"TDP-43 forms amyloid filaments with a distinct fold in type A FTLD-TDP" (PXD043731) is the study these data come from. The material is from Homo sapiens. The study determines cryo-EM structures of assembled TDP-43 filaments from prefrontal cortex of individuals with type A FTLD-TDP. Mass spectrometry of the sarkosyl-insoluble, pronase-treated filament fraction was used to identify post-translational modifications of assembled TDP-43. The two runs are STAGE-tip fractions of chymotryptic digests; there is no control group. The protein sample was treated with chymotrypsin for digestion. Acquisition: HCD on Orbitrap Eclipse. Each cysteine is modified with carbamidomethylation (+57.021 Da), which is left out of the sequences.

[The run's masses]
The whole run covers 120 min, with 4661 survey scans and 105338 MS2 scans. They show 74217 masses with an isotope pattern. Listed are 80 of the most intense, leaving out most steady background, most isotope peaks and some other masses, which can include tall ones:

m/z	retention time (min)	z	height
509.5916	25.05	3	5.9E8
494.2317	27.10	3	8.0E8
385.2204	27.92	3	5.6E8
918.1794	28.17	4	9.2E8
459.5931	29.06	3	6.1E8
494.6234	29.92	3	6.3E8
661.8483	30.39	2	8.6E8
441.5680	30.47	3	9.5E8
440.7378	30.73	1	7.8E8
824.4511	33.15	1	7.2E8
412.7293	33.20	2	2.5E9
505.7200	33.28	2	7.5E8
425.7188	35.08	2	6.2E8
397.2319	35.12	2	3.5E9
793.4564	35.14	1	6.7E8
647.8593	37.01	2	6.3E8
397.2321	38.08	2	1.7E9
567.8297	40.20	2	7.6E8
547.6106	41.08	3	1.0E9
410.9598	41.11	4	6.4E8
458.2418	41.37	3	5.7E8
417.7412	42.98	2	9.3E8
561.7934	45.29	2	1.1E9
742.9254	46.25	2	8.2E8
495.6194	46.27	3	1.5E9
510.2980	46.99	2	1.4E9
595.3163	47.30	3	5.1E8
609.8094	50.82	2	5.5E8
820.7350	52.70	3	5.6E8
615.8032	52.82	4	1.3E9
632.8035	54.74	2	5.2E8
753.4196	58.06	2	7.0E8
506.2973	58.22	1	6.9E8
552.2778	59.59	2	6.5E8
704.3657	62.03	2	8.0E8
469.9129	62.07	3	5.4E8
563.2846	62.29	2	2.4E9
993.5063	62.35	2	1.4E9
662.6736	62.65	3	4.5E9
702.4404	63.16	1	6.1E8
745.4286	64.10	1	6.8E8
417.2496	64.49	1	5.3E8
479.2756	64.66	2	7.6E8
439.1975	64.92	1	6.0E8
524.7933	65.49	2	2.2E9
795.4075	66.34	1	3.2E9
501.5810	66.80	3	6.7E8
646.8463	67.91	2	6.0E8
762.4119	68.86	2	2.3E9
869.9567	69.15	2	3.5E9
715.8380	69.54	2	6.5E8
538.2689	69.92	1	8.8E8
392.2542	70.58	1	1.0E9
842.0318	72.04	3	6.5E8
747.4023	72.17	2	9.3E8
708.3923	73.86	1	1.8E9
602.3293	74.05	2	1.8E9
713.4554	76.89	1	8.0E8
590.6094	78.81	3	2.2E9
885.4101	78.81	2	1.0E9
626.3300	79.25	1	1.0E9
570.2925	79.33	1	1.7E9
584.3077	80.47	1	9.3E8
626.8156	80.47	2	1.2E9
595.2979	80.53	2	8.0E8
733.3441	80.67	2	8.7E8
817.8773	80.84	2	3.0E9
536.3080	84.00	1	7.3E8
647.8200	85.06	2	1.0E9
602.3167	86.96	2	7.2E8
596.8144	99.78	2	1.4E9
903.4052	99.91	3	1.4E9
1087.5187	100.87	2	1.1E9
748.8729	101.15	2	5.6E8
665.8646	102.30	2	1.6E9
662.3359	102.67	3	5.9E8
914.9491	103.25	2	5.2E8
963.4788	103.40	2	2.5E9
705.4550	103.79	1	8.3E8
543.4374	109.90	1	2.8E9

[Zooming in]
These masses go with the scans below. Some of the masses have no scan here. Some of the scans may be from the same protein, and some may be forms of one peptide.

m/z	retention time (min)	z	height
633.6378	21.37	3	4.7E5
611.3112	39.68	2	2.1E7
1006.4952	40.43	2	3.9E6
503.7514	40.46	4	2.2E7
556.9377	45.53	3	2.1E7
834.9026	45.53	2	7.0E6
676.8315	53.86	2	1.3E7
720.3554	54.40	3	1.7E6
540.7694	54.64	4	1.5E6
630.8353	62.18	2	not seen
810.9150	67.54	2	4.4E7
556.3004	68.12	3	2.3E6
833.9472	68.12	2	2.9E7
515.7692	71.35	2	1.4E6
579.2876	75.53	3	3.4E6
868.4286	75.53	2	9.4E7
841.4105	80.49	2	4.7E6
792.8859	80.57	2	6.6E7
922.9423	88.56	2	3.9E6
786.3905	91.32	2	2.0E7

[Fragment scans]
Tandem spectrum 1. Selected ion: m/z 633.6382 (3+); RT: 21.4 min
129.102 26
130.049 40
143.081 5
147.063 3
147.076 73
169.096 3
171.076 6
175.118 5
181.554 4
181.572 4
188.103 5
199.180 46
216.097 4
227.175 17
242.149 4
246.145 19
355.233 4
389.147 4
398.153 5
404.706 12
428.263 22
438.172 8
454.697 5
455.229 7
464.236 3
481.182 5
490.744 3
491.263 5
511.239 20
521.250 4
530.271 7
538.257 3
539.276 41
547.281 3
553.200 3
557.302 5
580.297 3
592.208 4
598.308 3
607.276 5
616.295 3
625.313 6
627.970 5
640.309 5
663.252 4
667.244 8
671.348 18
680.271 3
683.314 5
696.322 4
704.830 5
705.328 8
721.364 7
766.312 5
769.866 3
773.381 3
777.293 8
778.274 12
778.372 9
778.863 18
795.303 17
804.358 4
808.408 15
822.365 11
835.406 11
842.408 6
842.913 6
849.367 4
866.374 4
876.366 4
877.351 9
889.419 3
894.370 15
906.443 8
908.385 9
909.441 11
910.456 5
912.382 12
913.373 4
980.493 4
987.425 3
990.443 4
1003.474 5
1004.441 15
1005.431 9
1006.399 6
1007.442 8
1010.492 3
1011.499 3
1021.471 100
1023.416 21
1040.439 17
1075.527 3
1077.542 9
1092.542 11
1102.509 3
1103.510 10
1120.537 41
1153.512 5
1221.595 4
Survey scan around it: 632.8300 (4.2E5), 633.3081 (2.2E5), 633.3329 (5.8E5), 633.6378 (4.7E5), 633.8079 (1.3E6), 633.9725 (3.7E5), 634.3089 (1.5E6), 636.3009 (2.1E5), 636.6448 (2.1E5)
Ion assignments:
mz,ion
175.118,y1
428.263,y4
557.302,y5
671.348,y6
808.408,y7
404.706,y7^2
909.441,y8
455.229,y8^2
980.493,y9
490.744,y9^2
1077.542,y10
539.276,y10^2
640.309,y12^2
704.830,y13^2
778.372,y14^2
842.408,y15^2
216.097,b2
491.263,b4
822.365,b7
990.443,b9
530.271,y10-18^2
696.322,y13-17^2
804.358,b7-18
188.103,a2
627.970,precursor-17^3
521.250,int. PATHN
705.328,y13^2+i
842.913,y15^2+i
Interpretation: NTKFESDPATHNEPGVR
Conf.: 99%

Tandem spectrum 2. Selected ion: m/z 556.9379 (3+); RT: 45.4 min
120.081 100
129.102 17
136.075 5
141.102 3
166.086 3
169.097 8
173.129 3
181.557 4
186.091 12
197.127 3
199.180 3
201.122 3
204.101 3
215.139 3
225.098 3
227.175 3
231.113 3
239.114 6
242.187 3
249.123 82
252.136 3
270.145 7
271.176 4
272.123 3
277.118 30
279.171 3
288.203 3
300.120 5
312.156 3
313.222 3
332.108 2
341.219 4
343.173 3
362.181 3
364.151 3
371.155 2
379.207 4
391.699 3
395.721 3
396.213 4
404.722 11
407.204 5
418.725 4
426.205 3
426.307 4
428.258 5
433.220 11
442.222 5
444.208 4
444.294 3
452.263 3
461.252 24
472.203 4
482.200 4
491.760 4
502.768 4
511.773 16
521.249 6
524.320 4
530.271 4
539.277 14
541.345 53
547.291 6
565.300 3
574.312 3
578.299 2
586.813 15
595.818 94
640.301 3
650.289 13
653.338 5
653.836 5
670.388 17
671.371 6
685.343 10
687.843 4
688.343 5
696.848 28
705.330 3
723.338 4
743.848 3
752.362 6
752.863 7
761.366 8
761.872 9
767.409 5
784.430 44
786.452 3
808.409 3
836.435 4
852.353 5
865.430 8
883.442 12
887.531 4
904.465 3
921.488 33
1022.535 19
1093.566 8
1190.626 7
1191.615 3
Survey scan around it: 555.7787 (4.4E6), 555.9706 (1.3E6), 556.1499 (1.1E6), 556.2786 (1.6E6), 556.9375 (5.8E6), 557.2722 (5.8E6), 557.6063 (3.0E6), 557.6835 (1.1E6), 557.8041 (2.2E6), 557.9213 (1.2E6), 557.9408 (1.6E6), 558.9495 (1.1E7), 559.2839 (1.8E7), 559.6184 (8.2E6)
Ion assignments:
mz,ion
288.203,y2
444.294,y4
541.345,y5
271.176,y5^2
670.388,y6
784.430,y7
921.488,y8
461.252,y8^2
1022.535,y9
511.773,y9^2
1093.566,y10
547.291,y10^2
1190.626,y11
595.818,y11^2
653.338,y12^2
696.848,y13^2
761.366,y14^2
277.118,b2
364.151,b3
524.320,y5-17
767.409,y7-17
904.465,y8-17
502.768,y9-18^2
586.813,y11-18^2
687.843,y13-18^2
752.362,y14-18^2
752.863,y14-17^2
249.123,a2
141.102,int. PA-28
169.097,int. PA
239.114,int. TH
252.136,int. PAT-18
270.145,int. PAT
300.120,int. SDP
332.108,int. ESD
371.155,int. SDPA
407.204,int. PATH
482.200,int. THNE
521.249,int. PATHN
650.289,int. PATHNE
120.081,imm F
653.836,y12^2+i
688.343,y13-18^2+i
761.872,y14^2+i
Interpretation: FESDPATHNEPGVRL
Conf.: 99%

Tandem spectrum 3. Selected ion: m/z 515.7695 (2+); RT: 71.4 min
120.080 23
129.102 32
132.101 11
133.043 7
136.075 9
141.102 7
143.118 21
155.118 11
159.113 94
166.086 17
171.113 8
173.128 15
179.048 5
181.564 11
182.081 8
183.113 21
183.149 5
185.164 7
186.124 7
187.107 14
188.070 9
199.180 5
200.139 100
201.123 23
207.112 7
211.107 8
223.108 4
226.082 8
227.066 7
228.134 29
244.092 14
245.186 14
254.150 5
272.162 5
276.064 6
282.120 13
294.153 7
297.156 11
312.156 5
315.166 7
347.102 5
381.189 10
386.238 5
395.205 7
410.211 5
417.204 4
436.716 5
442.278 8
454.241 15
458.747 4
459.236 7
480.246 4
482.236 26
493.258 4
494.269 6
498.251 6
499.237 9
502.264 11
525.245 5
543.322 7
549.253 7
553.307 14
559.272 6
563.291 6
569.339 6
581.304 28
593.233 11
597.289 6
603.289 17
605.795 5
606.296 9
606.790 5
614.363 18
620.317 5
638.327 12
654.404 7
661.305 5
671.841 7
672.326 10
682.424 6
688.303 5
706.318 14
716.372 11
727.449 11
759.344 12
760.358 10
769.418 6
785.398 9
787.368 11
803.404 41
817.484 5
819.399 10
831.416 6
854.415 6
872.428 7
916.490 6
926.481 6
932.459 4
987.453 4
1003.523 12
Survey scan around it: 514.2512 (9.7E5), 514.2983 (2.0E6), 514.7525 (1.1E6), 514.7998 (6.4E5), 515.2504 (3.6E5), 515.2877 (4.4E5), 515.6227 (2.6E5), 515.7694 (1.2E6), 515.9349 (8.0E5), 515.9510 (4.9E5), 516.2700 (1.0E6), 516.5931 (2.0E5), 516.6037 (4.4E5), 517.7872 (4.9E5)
Ion assignments:
mz,ion
166.086,y1
223.108,y2
459.236,y4
603.289,y6
716.372,y7
803.404,y8
916.490,y9
458.747,y9^2
228.134,b2
315.166,b3
785.398,y8-18
211.107,b2-17
297.156,b3-18
498.251,b5-17
200.139,a2
282.120,int. SGH
381.189,int. SGHV
395.205,int. LSGH
120.080,imm F
Interpretation: NLSLSGHVGF
Conf.: 99%

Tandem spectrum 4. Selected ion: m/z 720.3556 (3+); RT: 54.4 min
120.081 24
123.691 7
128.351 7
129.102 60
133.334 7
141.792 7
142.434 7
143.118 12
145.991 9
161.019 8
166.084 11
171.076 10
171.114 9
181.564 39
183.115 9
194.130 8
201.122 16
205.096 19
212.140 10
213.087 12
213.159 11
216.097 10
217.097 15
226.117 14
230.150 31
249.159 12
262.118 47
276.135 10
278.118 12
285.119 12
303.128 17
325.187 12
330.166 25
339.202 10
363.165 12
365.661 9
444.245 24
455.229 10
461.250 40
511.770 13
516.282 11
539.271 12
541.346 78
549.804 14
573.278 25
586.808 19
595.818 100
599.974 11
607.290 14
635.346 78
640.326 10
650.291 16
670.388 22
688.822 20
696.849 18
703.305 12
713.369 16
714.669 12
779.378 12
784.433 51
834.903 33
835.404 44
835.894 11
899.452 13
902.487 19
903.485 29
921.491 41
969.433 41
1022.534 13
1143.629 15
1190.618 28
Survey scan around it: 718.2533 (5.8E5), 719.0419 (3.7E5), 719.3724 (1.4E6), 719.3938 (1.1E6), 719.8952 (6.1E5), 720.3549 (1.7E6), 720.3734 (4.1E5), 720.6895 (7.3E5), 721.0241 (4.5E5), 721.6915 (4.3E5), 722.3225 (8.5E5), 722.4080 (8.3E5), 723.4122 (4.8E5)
Compared with scan 2, this peptide measures about 490.25 Da heavier. The peaks in common include scan 2's y7, y8, y8^2, y9, y9^2, y11, y11^2 and y13^2.
Ion assignments:
mz,ion
541.346,y5
670.388,y6
784.433,y7
921.491,y8
461.250,y8^2
1022.534,y9
511.770,y9^2
1190.618,y11
595.818,y11^2
696.849,y13^2
834.903,y15^2
262.118,b2
363.165,b3
969.433,b8
903.485,y8-18
586.808,y11-18^2
212.140,int. TK-18
213.087,int. DP
216.097,int. NT
230.150,int. TK
650.291,int. PATHNE
120.081,imm F
835.404,y15^2+i
Interpretation: FNTKFESDPATHNEPGVRL
Conf.: 99%

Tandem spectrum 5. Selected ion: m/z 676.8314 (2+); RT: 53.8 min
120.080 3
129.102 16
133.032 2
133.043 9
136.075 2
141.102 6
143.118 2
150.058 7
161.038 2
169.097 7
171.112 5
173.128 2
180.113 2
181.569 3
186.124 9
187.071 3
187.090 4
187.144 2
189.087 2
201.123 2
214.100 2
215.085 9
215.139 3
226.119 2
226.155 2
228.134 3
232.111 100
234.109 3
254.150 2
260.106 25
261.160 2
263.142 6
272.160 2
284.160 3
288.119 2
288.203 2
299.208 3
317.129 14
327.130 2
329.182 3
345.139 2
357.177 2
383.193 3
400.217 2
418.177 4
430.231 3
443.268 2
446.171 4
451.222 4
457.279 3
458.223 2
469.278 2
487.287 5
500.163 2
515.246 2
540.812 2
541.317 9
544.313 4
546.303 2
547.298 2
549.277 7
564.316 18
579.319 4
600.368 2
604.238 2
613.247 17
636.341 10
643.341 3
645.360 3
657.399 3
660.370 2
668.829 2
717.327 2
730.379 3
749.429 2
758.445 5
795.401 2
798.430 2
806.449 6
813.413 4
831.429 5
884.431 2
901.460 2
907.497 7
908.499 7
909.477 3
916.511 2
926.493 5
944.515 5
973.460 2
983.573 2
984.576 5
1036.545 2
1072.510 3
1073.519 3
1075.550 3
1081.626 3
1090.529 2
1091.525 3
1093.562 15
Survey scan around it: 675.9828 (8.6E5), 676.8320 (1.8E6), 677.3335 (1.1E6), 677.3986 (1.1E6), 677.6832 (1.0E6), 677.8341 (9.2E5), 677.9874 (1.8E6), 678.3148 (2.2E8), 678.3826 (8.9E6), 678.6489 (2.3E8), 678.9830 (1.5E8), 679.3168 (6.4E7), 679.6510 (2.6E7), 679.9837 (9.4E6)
Ion assignments:
mz,ion
150.058,y1
263.142,y2
451.222,y4
579.319,y5
636.341,y6
749.429,y7
806.449,y8
907.497,y9
1036.545,y10
1093.562,y11
260.106,b2
317.129,b3
446.171,b4
604.238,b6
717.327,b7
1090.529,b11
1075.550,y11-18
884.431,b9-18
1072.510,b11-18
133.043,a1
232.111,a2
418.177,a4
143.118,int. GI-28
171.112,int. GI
186.124,int. GK
187.071,int. GE
187.144,int. TL-28
189.087,int. ST
215.139,int. TL
228.134,int. GIG
254.150,int. TGI-18
272.160,int. TGI
288.119,int. GET
299.208,int. IGK
329.182,int. TGIG
345.139,int. GETG
908.499,y9+i
1073.519,b11-18+i
1091.525,b11+i
Interpretation: CVGETGIGKSTLM
Conf.: 50%
Lower-ranked matches: CVGETGLGKSTLM (confidence 50%)
Leucine and isoleucine cannot be told apart here.

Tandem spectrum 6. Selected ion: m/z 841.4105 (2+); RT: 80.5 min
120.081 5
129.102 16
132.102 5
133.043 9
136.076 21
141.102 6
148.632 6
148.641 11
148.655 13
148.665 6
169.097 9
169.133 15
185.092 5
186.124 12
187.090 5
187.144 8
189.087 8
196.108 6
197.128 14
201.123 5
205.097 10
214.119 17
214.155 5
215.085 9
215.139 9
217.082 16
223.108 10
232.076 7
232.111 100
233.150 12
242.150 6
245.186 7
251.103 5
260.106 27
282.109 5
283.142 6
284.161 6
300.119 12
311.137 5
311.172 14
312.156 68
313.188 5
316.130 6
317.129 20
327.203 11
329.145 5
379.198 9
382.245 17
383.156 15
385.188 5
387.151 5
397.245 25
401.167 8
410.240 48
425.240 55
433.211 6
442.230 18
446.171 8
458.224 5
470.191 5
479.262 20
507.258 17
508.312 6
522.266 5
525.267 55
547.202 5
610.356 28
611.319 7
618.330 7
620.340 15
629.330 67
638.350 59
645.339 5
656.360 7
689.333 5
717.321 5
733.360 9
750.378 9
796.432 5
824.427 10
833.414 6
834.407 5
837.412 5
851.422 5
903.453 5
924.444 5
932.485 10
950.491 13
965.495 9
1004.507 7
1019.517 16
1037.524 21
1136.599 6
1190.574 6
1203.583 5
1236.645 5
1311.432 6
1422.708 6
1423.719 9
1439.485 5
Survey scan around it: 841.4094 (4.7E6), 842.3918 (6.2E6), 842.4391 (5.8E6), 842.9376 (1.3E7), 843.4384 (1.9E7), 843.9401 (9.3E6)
Ion assignments:
mz,ion
132.102,y1
233.150,y2
965.495,y9
1236.645,y12
1422.708,y14
260.106,b2
317.129,b3
446.171,b4
717.321,b7
1203.583,b12
215.139,y2-18
133.043,a1
232.111,a2
1423.719,y14+i
Interpretation: CVGETGLGKSTLMDTL
Conf.: 45%
Lower-ranked matches: CVGETGIGKSTLMDTL (confidence 45%)
Leucine and isoleucine cannot be told apart here.

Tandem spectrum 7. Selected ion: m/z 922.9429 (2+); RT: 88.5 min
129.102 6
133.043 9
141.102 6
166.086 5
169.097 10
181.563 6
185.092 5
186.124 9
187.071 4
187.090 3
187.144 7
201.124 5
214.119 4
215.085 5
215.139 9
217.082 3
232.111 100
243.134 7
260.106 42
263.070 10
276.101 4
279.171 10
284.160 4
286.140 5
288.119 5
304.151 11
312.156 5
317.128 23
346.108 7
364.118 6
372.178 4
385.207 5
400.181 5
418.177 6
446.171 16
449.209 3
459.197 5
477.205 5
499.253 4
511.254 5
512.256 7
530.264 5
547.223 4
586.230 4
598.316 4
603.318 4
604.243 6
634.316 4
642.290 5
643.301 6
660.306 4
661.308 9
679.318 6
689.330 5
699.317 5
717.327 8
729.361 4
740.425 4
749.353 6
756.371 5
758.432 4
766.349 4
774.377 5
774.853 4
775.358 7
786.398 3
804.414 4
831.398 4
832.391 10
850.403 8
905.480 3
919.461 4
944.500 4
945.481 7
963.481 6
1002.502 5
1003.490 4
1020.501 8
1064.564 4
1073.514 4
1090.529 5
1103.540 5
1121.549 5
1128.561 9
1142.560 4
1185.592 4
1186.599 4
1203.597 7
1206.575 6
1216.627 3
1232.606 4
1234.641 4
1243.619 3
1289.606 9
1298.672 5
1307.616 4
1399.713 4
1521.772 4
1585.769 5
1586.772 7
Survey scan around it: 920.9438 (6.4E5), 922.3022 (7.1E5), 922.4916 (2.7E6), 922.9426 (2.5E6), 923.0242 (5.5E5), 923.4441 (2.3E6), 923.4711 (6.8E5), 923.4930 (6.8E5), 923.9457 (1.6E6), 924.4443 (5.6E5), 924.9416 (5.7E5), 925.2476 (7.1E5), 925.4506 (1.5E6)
Ion assignments:
mz,ion
166.086,y1
279.171,y2
642.290,y5
1128.561,y10
1298.672,y12
1399.713,y13
1585.769,y15
260.106,b2
317.128,b3
446.171,b4
547.223,b5
604.243,b6
717.327,b7
1090.529,b11
1203.597,b12
1064.564,y10-64
756.371,y14-17^2
1521.772,y15-64
586.230,b6-18
699.317,b7-18
1073.514,b11-17
1185.592,b12-18
1186.599,b12-17
774.853,b15-18^2
775.358,b15-17^2
831.398,b16-18^2
133.043,a1
232.111,a2
418.177,a4
689.330,a7
186.124,int. GK
187.071,int. GE
187.144,int. TL-28
215.139,int. TL
217.082,int. DT
263.070,int. M[+15.9949]D
286.140,int. VGE
288.119,int. GET
346.108,int. M[+15.9949]DT-18
364.118,int. M[+15.9949]DT
449.209,int. STLM[+15.9949]
477.205,int. TLM[+15.9949]D
1586.772,y15+i
Interpretation: CVGETGLGKSTLM[+15.9949]DTLF
Conf.: 50%
Lower-ranked matches: CVGETGIGKSTLM[+15.9949]DTLF (confidence 50%)
Leucine and isoleucine cannot be told apart here.

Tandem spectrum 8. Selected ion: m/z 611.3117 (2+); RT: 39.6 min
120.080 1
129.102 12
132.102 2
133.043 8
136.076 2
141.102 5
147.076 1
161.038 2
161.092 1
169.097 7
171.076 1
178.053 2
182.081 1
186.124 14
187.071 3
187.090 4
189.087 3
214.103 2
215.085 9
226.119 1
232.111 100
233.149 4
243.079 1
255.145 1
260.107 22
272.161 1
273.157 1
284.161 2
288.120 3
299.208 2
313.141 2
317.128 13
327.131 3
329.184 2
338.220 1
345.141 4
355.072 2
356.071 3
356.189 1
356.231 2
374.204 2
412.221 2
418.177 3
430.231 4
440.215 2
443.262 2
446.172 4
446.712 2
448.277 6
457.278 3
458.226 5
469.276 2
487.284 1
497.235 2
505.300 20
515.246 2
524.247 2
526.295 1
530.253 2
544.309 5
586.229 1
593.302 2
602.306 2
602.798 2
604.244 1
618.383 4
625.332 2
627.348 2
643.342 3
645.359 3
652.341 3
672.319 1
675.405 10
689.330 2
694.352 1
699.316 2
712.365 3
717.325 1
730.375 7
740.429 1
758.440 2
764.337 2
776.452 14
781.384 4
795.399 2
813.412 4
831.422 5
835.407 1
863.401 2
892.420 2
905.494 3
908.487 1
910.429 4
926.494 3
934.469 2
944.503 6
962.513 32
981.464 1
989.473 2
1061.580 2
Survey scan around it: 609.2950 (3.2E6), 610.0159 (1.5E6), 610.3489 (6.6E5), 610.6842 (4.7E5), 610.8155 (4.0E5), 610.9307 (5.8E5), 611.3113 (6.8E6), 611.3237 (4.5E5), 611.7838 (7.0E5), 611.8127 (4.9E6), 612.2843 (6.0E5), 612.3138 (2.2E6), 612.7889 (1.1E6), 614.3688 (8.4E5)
Ion assignments:
mz,ion
132.102,y1
233.149,y2
448.277,y4
505.300,y5
618.383,y6
675.405,y7
776.452,y8
905.494,y9
962.513,y10
1061.580,y11
260.107,b2
317.128,b3
446.172,b4
604.244,b6
717.325,b7
989.473,b10
487.284,y5-18
758.440,y8-18
944.503,y10-18
586.229,b6-18
699.316,b7-18
133.043,a1
232.111,a2
418.177,a4
689.330,a7
602.306,precursor-18^2
602.798,precursor-17^2
161.092,int. ST-28
171.076,int. ST-18
186.124,int. GK
187.071,int. GE
189.087,int. ST
255.145,int. GKS-18
272.161,int. TGL
273.157,int. GKS
288.120,int. GET
299.208,int. LGK
329.184,int. TGLG
345.141,int. GETG
356.231,int. GLGK
374.204,int. GKST
Interpretation: CVGETGLGKSTL
Conf.: 50%
Lower-ranked matches: CVGETGIGKSTL (confidence 50%)
Leucine and isoleucine cannot be told apart here.

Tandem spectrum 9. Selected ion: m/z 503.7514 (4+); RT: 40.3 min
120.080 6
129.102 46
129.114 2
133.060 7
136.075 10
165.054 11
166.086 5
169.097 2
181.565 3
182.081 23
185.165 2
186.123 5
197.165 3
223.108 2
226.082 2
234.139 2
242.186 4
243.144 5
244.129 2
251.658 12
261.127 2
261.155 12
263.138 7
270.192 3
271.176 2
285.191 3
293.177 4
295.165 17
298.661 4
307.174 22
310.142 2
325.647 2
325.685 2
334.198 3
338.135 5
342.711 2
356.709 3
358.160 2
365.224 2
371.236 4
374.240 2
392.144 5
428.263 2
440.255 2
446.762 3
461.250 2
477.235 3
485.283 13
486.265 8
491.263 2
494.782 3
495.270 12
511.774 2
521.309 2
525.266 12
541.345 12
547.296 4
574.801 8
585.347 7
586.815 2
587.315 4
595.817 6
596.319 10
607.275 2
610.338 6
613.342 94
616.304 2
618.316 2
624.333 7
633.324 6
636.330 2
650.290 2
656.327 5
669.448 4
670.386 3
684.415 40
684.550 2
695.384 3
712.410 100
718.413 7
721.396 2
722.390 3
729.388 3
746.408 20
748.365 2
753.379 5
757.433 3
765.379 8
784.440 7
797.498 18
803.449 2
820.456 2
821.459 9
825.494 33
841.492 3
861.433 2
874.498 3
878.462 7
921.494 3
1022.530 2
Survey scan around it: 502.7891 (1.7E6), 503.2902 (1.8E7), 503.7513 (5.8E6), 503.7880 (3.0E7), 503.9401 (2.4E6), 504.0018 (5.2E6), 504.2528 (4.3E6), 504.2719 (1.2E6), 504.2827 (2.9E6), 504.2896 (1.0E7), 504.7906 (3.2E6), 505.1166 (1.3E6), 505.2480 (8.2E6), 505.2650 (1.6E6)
Against scan 1, the neutral mass is about 113.08 Da heavier. Shared peaks include scan 1's b4. Shifted by that mass, divided by the ion's charge: that scan's y4 to 541.345 (y5 here), y5 to 670.386 (y6 here), y6 to 784.440 (y7 here), y7 to 921.494 (y8 here), y7^2 to 461.250 (y8^2 here).
Ion assignments:
mz,ion
541.345,y5
271.176,y5^2
670.386,y6
784.440,y7
921.494,y8
461.250,y8^2
1022.530,y9
511.774,y9^2
547.296,y10^2
595.817,y11^2
633.324,y17^3
491.263,b4
270.192,y2-18
586.815,y11-18^2
587.315,y11-17^2
120.080,imm F
129.114,imm R
Interpretation: NTKFESDPATHNEPGVRL
Conf.: 90%

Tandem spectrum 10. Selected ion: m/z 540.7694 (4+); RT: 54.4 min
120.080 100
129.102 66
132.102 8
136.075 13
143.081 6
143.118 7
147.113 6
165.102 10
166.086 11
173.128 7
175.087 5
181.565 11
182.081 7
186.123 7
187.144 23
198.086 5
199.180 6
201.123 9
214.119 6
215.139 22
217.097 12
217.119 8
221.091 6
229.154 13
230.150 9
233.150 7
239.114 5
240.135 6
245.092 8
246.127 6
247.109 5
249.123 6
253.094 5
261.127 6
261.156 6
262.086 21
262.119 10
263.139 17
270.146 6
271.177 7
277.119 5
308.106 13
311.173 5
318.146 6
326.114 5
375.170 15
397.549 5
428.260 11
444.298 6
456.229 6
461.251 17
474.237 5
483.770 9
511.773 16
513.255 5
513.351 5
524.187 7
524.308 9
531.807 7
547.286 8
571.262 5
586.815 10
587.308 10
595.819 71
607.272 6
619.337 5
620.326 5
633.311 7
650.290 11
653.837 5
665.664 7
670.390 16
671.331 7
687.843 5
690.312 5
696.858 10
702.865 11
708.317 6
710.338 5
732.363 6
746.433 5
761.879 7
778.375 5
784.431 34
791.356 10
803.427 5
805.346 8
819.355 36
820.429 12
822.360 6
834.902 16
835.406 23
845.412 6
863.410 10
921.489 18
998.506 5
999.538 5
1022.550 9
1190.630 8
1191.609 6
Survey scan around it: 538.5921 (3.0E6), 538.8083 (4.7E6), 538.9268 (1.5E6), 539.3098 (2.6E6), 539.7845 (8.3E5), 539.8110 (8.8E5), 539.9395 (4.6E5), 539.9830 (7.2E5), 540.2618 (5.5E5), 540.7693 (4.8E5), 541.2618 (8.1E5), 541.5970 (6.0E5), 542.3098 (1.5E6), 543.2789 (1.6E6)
Ion assignments:
mz,ion
132.102,y1
444.298,y4
271.177,y5^2
670.390,y6
784.431,y7
921.489,y8
461.251,y8^2
1022.550,y9
511.773,y9^2
547.286,y10^2
1190.630,y11
595.819,y11^2
397.549,y11^3
696.858,y13^2
834.902,y15^2
633.311,y17^3
671.331,y18^3
262.119,b2
586.815,y11-18^2
587.308,y11-17^2
687.843,y13-18^2
245.092,b2-17
474.237,b4-17
620.326,b5-18
270.146,int. PAT
650.290,int. PATHNE
120.080,imm F
835.406,y15^2+i
Interpretation: FNTKFESDPATHNEPGVRL picked at isotope +1
Conf.: 99%

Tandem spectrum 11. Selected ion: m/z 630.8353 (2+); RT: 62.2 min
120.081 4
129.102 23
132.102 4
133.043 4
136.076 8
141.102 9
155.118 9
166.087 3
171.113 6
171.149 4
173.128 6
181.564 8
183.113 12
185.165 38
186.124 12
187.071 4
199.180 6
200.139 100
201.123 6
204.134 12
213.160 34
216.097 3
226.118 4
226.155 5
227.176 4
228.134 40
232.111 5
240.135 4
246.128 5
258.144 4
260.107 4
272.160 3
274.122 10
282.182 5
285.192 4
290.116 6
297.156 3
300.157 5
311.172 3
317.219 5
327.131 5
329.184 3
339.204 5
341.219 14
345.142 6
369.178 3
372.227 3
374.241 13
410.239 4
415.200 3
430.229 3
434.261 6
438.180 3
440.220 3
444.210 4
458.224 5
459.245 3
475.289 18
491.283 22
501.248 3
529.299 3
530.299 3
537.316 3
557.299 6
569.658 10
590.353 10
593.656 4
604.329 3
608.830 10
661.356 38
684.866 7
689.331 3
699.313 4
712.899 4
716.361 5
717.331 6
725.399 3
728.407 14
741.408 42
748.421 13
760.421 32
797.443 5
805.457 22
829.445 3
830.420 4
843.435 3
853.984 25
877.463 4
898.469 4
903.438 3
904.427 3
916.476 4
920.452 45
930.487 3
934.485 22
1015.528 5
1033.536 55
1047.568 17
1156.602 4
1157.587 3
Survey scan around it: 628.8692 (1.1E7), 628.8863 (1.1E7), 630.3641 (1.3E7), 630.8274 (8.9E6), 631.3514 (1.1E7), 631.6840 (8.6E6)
Ion assignments:
mz,ion
204.134,y2
317.219,y3
374.241,y4
475.289,y5
604.329,y6
661.356,y7
760.421,y8
920.452,y9
1033.536,y10
228.134,b2
341.219,b3
501.248,b4
129.102,y1-18
186.124,y2-18
1015.528,y10-18
200.139,a2
272.160,int. TGL
329.184,int. TGLG
345.142,int. GETG
133.043,imm C(cam)
Interpretation: NILCVGETGLGK
Conf.: 50%
Lower-ranked matches: NILCVGETGIGK (confidence 50%)
Leucine and isoleucine cannot be told apart here.

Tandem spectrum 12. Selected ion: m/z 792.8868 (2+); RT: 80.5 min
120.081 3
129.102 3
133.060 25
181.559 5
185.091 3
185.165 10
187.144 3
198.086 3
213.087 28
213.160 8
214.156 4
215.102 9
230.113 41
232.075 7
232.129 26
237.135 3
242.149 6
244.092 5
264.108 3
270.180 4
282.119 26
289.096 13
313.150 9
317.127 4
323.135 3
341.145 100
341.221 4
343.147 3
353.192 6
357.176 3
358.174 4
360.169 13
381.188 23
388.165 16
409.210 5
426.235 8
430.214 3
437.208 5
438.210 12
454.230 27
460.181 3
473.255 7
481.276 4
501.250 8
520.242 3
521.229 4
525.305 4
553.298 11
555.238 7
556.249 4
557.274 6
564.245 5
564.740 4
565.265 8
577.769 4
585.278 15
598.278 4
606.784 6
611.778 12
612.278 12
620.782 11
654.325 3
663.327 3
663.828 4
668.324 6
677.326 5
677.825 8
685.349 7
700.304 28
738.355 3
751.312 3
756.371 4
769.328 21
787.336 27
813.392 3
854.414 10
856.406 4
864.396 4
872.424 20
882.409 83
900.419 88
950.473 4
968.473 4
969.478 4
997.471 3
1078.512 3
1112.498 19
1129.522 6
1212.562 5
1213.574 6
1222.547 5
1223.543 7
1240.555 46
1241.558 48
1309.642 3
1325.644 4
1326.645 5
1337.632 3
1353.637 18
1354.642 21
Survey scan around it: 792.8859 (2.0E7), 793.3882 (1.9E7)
Ion assignments:
mz,ion
133.060,y1
232.129,y2
685.349,y6
282.119,b3
381.188,b4
438.210,b5
585.278,b6
700.304,b7
787.336,b8
900.419,b9
997.471,b10
1112.498,b11
1240.555,b12
620.782,b12^2
1353.637,b13
677.326,b13^2
215.102,y2-17
668.324,y6-17
264.108,b3-18
769.328,b8-18
882.409,b9-18
1222.547,b12-18
611.778,b12-18^2
353.192,a4
872.424,a9
969.478,a10
1212.562,a12
1325.644,a13
185.091,int. PD-28
185.165,int. LV-28
213.087,int. PD
213.160,int. LV
214.156,int. QL-28
237.135,int. HV
242.149,int. QL
244.092,int. DQ
341.145,int. PDQ
357.176,int. DQL
454.230,int. LPDQ
553.298,int. PDQLV
120.081,imm F
612.278,b12-18^2+i
677.825,b13^2+i
1213.574,a12+i
1241.558,b12+i
1326.645,a13+i
1354.642,b13+i
Interpretation: SGHVGFDSLPDQLVN
Conf.: 99%

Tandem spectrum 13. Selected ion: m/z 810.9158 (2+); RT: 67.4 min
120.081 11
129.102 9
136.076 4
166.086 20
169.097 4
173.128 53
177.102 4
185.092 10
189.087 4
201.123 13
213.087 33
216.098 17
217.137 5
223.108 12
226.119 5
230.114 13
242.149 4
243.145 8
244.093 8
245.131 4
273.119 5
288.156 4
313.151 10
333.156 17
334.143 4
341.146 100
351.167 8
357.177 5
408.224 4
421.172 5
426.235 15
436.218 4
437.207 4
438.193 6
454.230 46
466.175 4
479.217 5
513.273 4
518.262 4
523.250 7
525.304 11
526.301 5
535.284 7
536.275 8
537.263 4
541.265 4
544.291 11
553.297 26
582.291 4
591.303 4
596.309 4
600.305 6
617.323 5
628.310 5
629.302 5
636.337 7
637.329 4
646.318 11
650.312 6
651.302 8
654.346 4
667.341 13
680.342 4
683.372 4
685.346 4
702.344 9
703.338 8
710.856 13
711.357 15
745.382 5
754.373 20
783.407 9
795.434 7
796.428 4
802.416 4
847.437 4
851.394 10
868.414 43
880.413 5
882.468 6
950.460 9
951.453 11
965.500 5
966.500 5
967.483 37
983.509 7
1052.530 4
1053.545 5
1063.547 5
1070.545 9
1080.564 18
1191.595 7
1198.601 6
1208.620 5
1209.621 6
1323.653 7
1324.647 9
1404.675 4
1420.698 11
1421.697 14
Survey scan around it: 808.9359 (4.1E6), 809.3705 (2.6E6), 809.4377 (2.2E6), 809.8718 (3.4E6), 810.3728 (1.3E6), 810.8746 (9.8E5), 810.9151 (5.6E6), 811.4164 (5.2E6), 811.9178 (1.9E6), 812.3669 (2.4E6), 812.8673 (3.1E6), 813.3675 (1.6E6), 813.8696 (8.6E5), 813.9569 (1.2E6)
Ion assignments:
mz,ion
166.086,y1
223.108,y2
351.167,y3
438.193,y4
754.373,y7
868.414,y8
967.483,y9
1080.564,y10
1208.620,y11
1323.653,y12
1420.698,y13
710.856,y13^2
201.123,b2
541.265,b5
654.346,b6
333.156,y3-18
334.143,y3-17
421.172,y4-17
851.394,y8-17
950.460,y9-17
1063.547,y10-17
1191.595,y11-17
596.309,y11-17^2
702.344,y13-17^2
523.250,b5-18
636.337,b6-18
173.128,a2
273.119,int. SQG
341.146,int. PDQ
357.177,int. DQL
454.230,int. LPDQ
553.297,int. PDQLV
667.341,int. PDQLVN
120.081,imm F
711.357,y13^2+i
1209.621,y11+i
1324.647,y12+i
1421.697,y13+i
Interpretation: SLPDQLVNKSTSQGF
Conf.: 95%

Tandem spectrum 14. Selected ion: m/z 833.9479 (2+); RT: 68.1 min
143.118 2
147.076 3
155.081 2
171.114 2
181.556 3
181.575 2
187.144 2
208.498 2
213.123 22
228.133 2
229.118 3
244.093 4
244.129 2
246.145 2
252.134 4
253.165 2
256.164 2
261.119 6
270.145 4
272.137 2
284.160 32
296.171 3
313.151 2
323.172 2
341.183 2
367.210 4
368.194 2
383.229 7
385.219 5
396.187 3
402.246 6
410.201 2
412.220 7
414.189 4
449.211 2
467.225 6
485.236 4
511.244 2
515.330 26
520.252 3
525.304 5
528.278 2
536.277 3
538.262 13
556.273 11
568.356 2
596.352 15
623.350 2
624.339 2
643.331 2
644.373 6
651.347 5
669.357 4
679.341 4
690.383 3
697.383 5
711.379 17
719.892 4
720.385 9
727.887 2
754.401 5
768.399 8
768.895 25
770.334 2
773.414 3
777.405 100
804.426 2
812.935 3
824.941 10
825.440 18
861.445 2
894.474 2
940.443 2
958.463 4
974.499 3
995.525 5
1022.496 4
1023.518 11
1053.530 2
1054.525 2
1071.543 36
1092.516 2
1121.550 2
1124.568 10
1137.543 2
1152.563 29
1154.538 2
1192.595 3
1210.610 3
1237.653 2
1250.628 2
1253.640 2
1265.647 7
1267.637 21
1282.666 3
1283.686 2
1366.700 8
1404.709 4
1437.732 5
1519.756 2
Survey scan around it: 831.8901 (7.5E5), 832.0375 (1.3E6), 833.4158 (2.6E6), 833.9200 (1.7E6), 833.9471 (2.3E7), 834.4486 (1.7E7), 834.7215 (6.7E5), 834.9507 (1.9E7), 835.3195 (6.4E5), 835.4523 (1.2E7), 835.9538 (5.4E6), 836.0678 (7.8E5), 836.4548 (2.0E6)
Ion assignments:
mz,ion
246.145,y2
402.246,y3
515.330,y4
644.373,y5
773.414,y6
974.499,y8
1071.543,y9
536.277,y9^2
727.887,y13^2
213.123,b2
284.160,b3
383.229,b4
596.352,b6
894.474,b9
1023.518,b10
1152.563,b11
1265.647,b12
711.379,b13^2
768.399,b14^2
228.133,y2-18
229.118,y2-17
385.219,y3-17
1053.530,y9-18
1054.525,y9-17
1210.610,y10-17
1267.637,y11-17
1366.700,y12-17
1437.732,y13-17
256.164,a3
568.356,a6
995.525,a10
1124.568,a11
1237.653,a12
824.941,precursor-18^2
825.440,precursor-17^2
143.118,int. VA-28
171.114,int. VA
244.093,int. NE
528.278,int. EELR
Interpretation: [+42.0106]-AVAVGRPSNEELRNL
Conf.: 99%

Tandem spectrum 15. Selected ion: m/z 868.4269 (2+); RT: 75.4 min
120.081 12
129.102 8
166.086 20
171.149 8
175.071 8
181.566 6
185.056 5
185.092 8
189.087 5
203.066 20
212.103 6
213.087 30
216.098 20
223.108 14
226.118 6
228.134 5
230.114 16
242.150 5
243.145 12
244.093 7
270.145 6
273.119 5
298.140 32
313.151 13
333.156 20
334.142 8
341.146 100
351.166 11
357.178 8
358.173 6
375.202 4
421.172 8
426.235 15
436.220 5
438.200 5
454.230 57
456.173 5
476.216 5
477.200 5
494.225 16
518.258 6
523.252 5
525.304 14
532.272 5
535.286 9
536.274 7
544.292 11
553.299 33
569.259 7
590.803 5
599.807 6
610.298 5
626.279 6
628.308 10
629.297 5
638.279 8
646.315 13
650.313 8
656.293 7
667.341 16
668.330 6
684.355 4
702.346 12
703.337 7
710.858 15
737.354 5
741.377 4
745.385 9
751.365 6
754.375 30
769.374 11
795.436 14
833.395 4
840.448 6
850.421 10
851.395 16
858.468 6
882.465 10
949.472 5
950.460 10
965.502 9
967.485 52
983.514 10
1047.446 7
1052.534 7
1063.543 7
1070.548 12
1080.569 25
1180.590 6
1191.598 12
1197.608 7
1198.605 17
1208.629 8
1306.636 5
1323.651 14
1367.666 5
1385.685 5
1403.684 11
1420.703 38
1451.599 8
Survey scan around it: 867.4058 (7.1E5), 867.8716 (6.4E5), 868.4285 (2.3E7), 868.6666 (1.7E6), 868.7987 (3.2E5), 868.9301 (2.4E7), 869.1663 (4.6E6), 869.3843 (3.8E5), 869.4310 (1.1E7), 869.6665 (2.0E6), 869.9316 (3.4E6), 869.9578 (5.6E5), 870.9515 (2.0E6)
Relative to scan 13, the neutral mass is about 115.02 Da heavier. Recurring here: that scan's y4, y7, y9, y10, y11, y12, y13 and y13^2. Shifted by that mass: that scan's b5 to 656.293 (b6 here), b6 to 769.374 (b7 here).
Ion assignments:
mz,ion
166.086,y1
223.108,y2
351.166,y3
438.200,y4
626.279,y6
754.375,y7
967.485,y9
1080.569,y10
1208.629,y11
1323.651,y12
1420.703,y13
710.858,y13^2
203.066,b2
656.293,b6
769.374,b7
1197.608,b11
1385.685,b13
333.156,y3-18
334.142,y3-17
421.172,y4-17
737.354,y7-17
851.395,y8-17
949.472,y9-18
950.460,y9-17
1063.543,y10-17
532.272,y10-17^2
1191.598,y11-17
1306.636,y12-17
1403.684,y13-17
702.346,y13-17^2
185.056,b2-18
298.140,b3-18
638.279,b6-18
751.365,b7-18
850.421,b8-18
1180.590,b11-17
590.803,b11-17^2
1367.666,b13-18
175.071,a2
741.377,a7
185.092,int. PD-28
189.087,int. ST
213.087,int. PD
216.098,int. SQ
242.150,int. QL
243.145,int. NK
244.093,int. DQ
273.119,int. SQG
341.146,int. PDQ
357.178,int. DQL
454.230,int. LPDQ
553.299,int. PDQLV
667.341,int. PDQLVN
120.081,imm F
Interpretation: DSLPDQLVNKSTSQGF
Conf.: 99%

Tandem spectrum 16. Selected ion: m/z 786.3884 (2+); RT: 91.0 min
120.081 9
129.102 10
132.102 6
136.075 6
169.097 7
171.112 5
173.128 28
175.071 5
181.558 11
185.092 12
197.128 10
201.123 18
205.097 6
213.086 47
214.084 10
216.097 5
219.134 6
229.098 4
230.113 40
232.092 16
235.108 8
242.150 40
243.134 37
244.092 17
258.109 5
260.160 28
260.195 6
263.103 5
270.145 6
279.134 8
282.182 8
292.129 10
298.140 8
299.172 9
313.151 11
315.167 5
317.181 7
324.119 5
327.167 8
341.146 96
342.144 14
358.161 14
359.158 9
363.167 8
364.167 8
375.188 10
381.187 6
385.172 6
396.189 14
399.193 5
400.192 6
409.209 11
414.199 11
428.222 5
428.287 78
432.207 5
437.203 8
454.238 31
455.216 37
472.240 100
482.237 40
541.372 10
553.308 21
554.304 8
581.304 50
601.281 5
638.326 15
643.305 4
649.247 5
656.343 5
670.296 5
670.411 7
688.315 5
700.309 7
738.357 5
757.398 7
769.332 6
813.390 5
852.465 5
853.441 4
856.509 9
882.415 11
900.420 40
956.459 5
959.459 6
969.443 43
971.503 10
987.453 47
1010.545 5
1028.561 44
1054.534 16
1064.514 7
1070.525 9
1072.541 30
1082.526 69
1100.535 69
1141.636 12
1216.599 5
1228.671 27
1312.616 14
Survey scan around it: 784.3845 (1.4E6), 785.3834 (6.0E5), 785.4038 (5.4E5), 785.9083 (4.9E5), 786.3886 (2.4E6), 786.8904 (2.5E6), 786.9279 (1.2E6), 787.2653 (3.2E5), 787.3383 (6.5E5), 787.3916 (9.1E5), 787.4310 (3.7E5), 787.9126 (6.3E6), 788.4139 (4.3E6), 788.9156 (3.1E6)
Ion assignments:
mz,ion
132.102,y1
260.160,y2
375.188,y3
472.240,y4
201.123,b2
482.237,b5
581.304,b6
638.326,b7
900.420,b9
987.453,b10
1100.535,b11
1312.616,b13
242.150,y2-18
243.134,y2-17
358.161,y3-17
455.216,y4-17
270.145,b3-18
327.167,b4-18
882.415,b9-18
969.443,b10-18
1082.526,b11-18
173.128,a2
454.238,a5
553.308,a6
959.459,a10
1072.541,a11
185.092,int. PD-28
205.097,int. GF
213.086,int. PD
216.097,int. DQ-28
235.108,int. FD-28
244.092,int. DQ
263.103,int. FD
341.146,int. PDQ
381.187,int. SGHV
120.081,imm F
Interpretation: SLSGHVGFDSLPDQL
Conf.: 99%

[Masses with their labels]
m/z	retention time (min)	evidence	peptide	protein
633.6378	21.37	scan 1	NTKFESDPATHNEPGVR	SEPTIN11
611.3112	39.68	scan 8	CVGETGLGKSTL (I or L uncertain)	SEPTIN11 (or a close relative)
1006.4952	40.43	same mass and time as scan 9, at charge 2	NTKFESDPATHNEPGVRL	SEPTIN11
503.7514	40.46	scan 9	NTKFESDPATHNEPGVRL	SEPTIN11
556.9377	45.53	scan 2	FESDPATHNEPGVRL	SEPTIN11
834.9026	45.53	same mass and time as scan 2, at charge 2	FESDPATHNEPGVRL	SEPTIN11
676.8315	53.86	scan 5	CVGETGIGKSTLM (I or L uncertain)	SEPTIN11 (or a close relative)
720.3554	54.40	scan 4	FNTKFESDPATHNEPGVRL	SEPTIN11
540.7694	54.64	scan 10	FNTKFESDPATHNEPGVRL picked at isotope +1	SEPTIN11
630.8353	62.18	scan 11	NILCVGETGLGK (I or L uncertain)	SEPTIN11 (or a close relative)
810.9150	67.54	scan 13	SLPDQLVNKSTSQGF	SEPTIN11
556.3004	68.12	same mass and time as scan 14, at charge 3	[+42.0106]-AVAVGRPSNEELRNL	SEPTIN11
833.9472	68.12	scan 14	[+42.0106]-AVAVGRPSNEELRNL	SEPTIN11
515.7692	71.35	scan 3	NLSLSGHVGF	SEPTIN11
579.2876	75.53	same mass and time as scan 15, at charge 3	DSLPDQLVNKSTSQGF	SEPTIN11
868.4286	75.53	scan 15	DSLPDQLVNKSTSQGF	SEPTIN11
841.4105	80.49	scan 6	CVGETGLGKSTLMDTL (I or L uncertain)	SEPTIN11 (or a close relative)
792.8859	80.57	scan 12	SGHVGFDSLPDQLVN	SEPTIN11
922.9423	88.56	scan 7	CVGETGLGKSTLM[+15.9949]DTLF (I or L uncertain)	SEPTIN11 (or a close relative)
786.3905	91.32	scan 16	SLSGHVGFDSLPDQL	SEPTIN11

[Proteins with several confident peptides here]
- Scans 1, 2, 3, 4, 5, 6, 7, 8, 9, 10, 11, 12, 13, 14, 15 and 16: 15 peptides of Septin-11 (SEPTIN11, Q9NVA2). These scans cover residues 2-40 and 43-80 of its 429 residues. 5 of the peptides could also come from a close relative.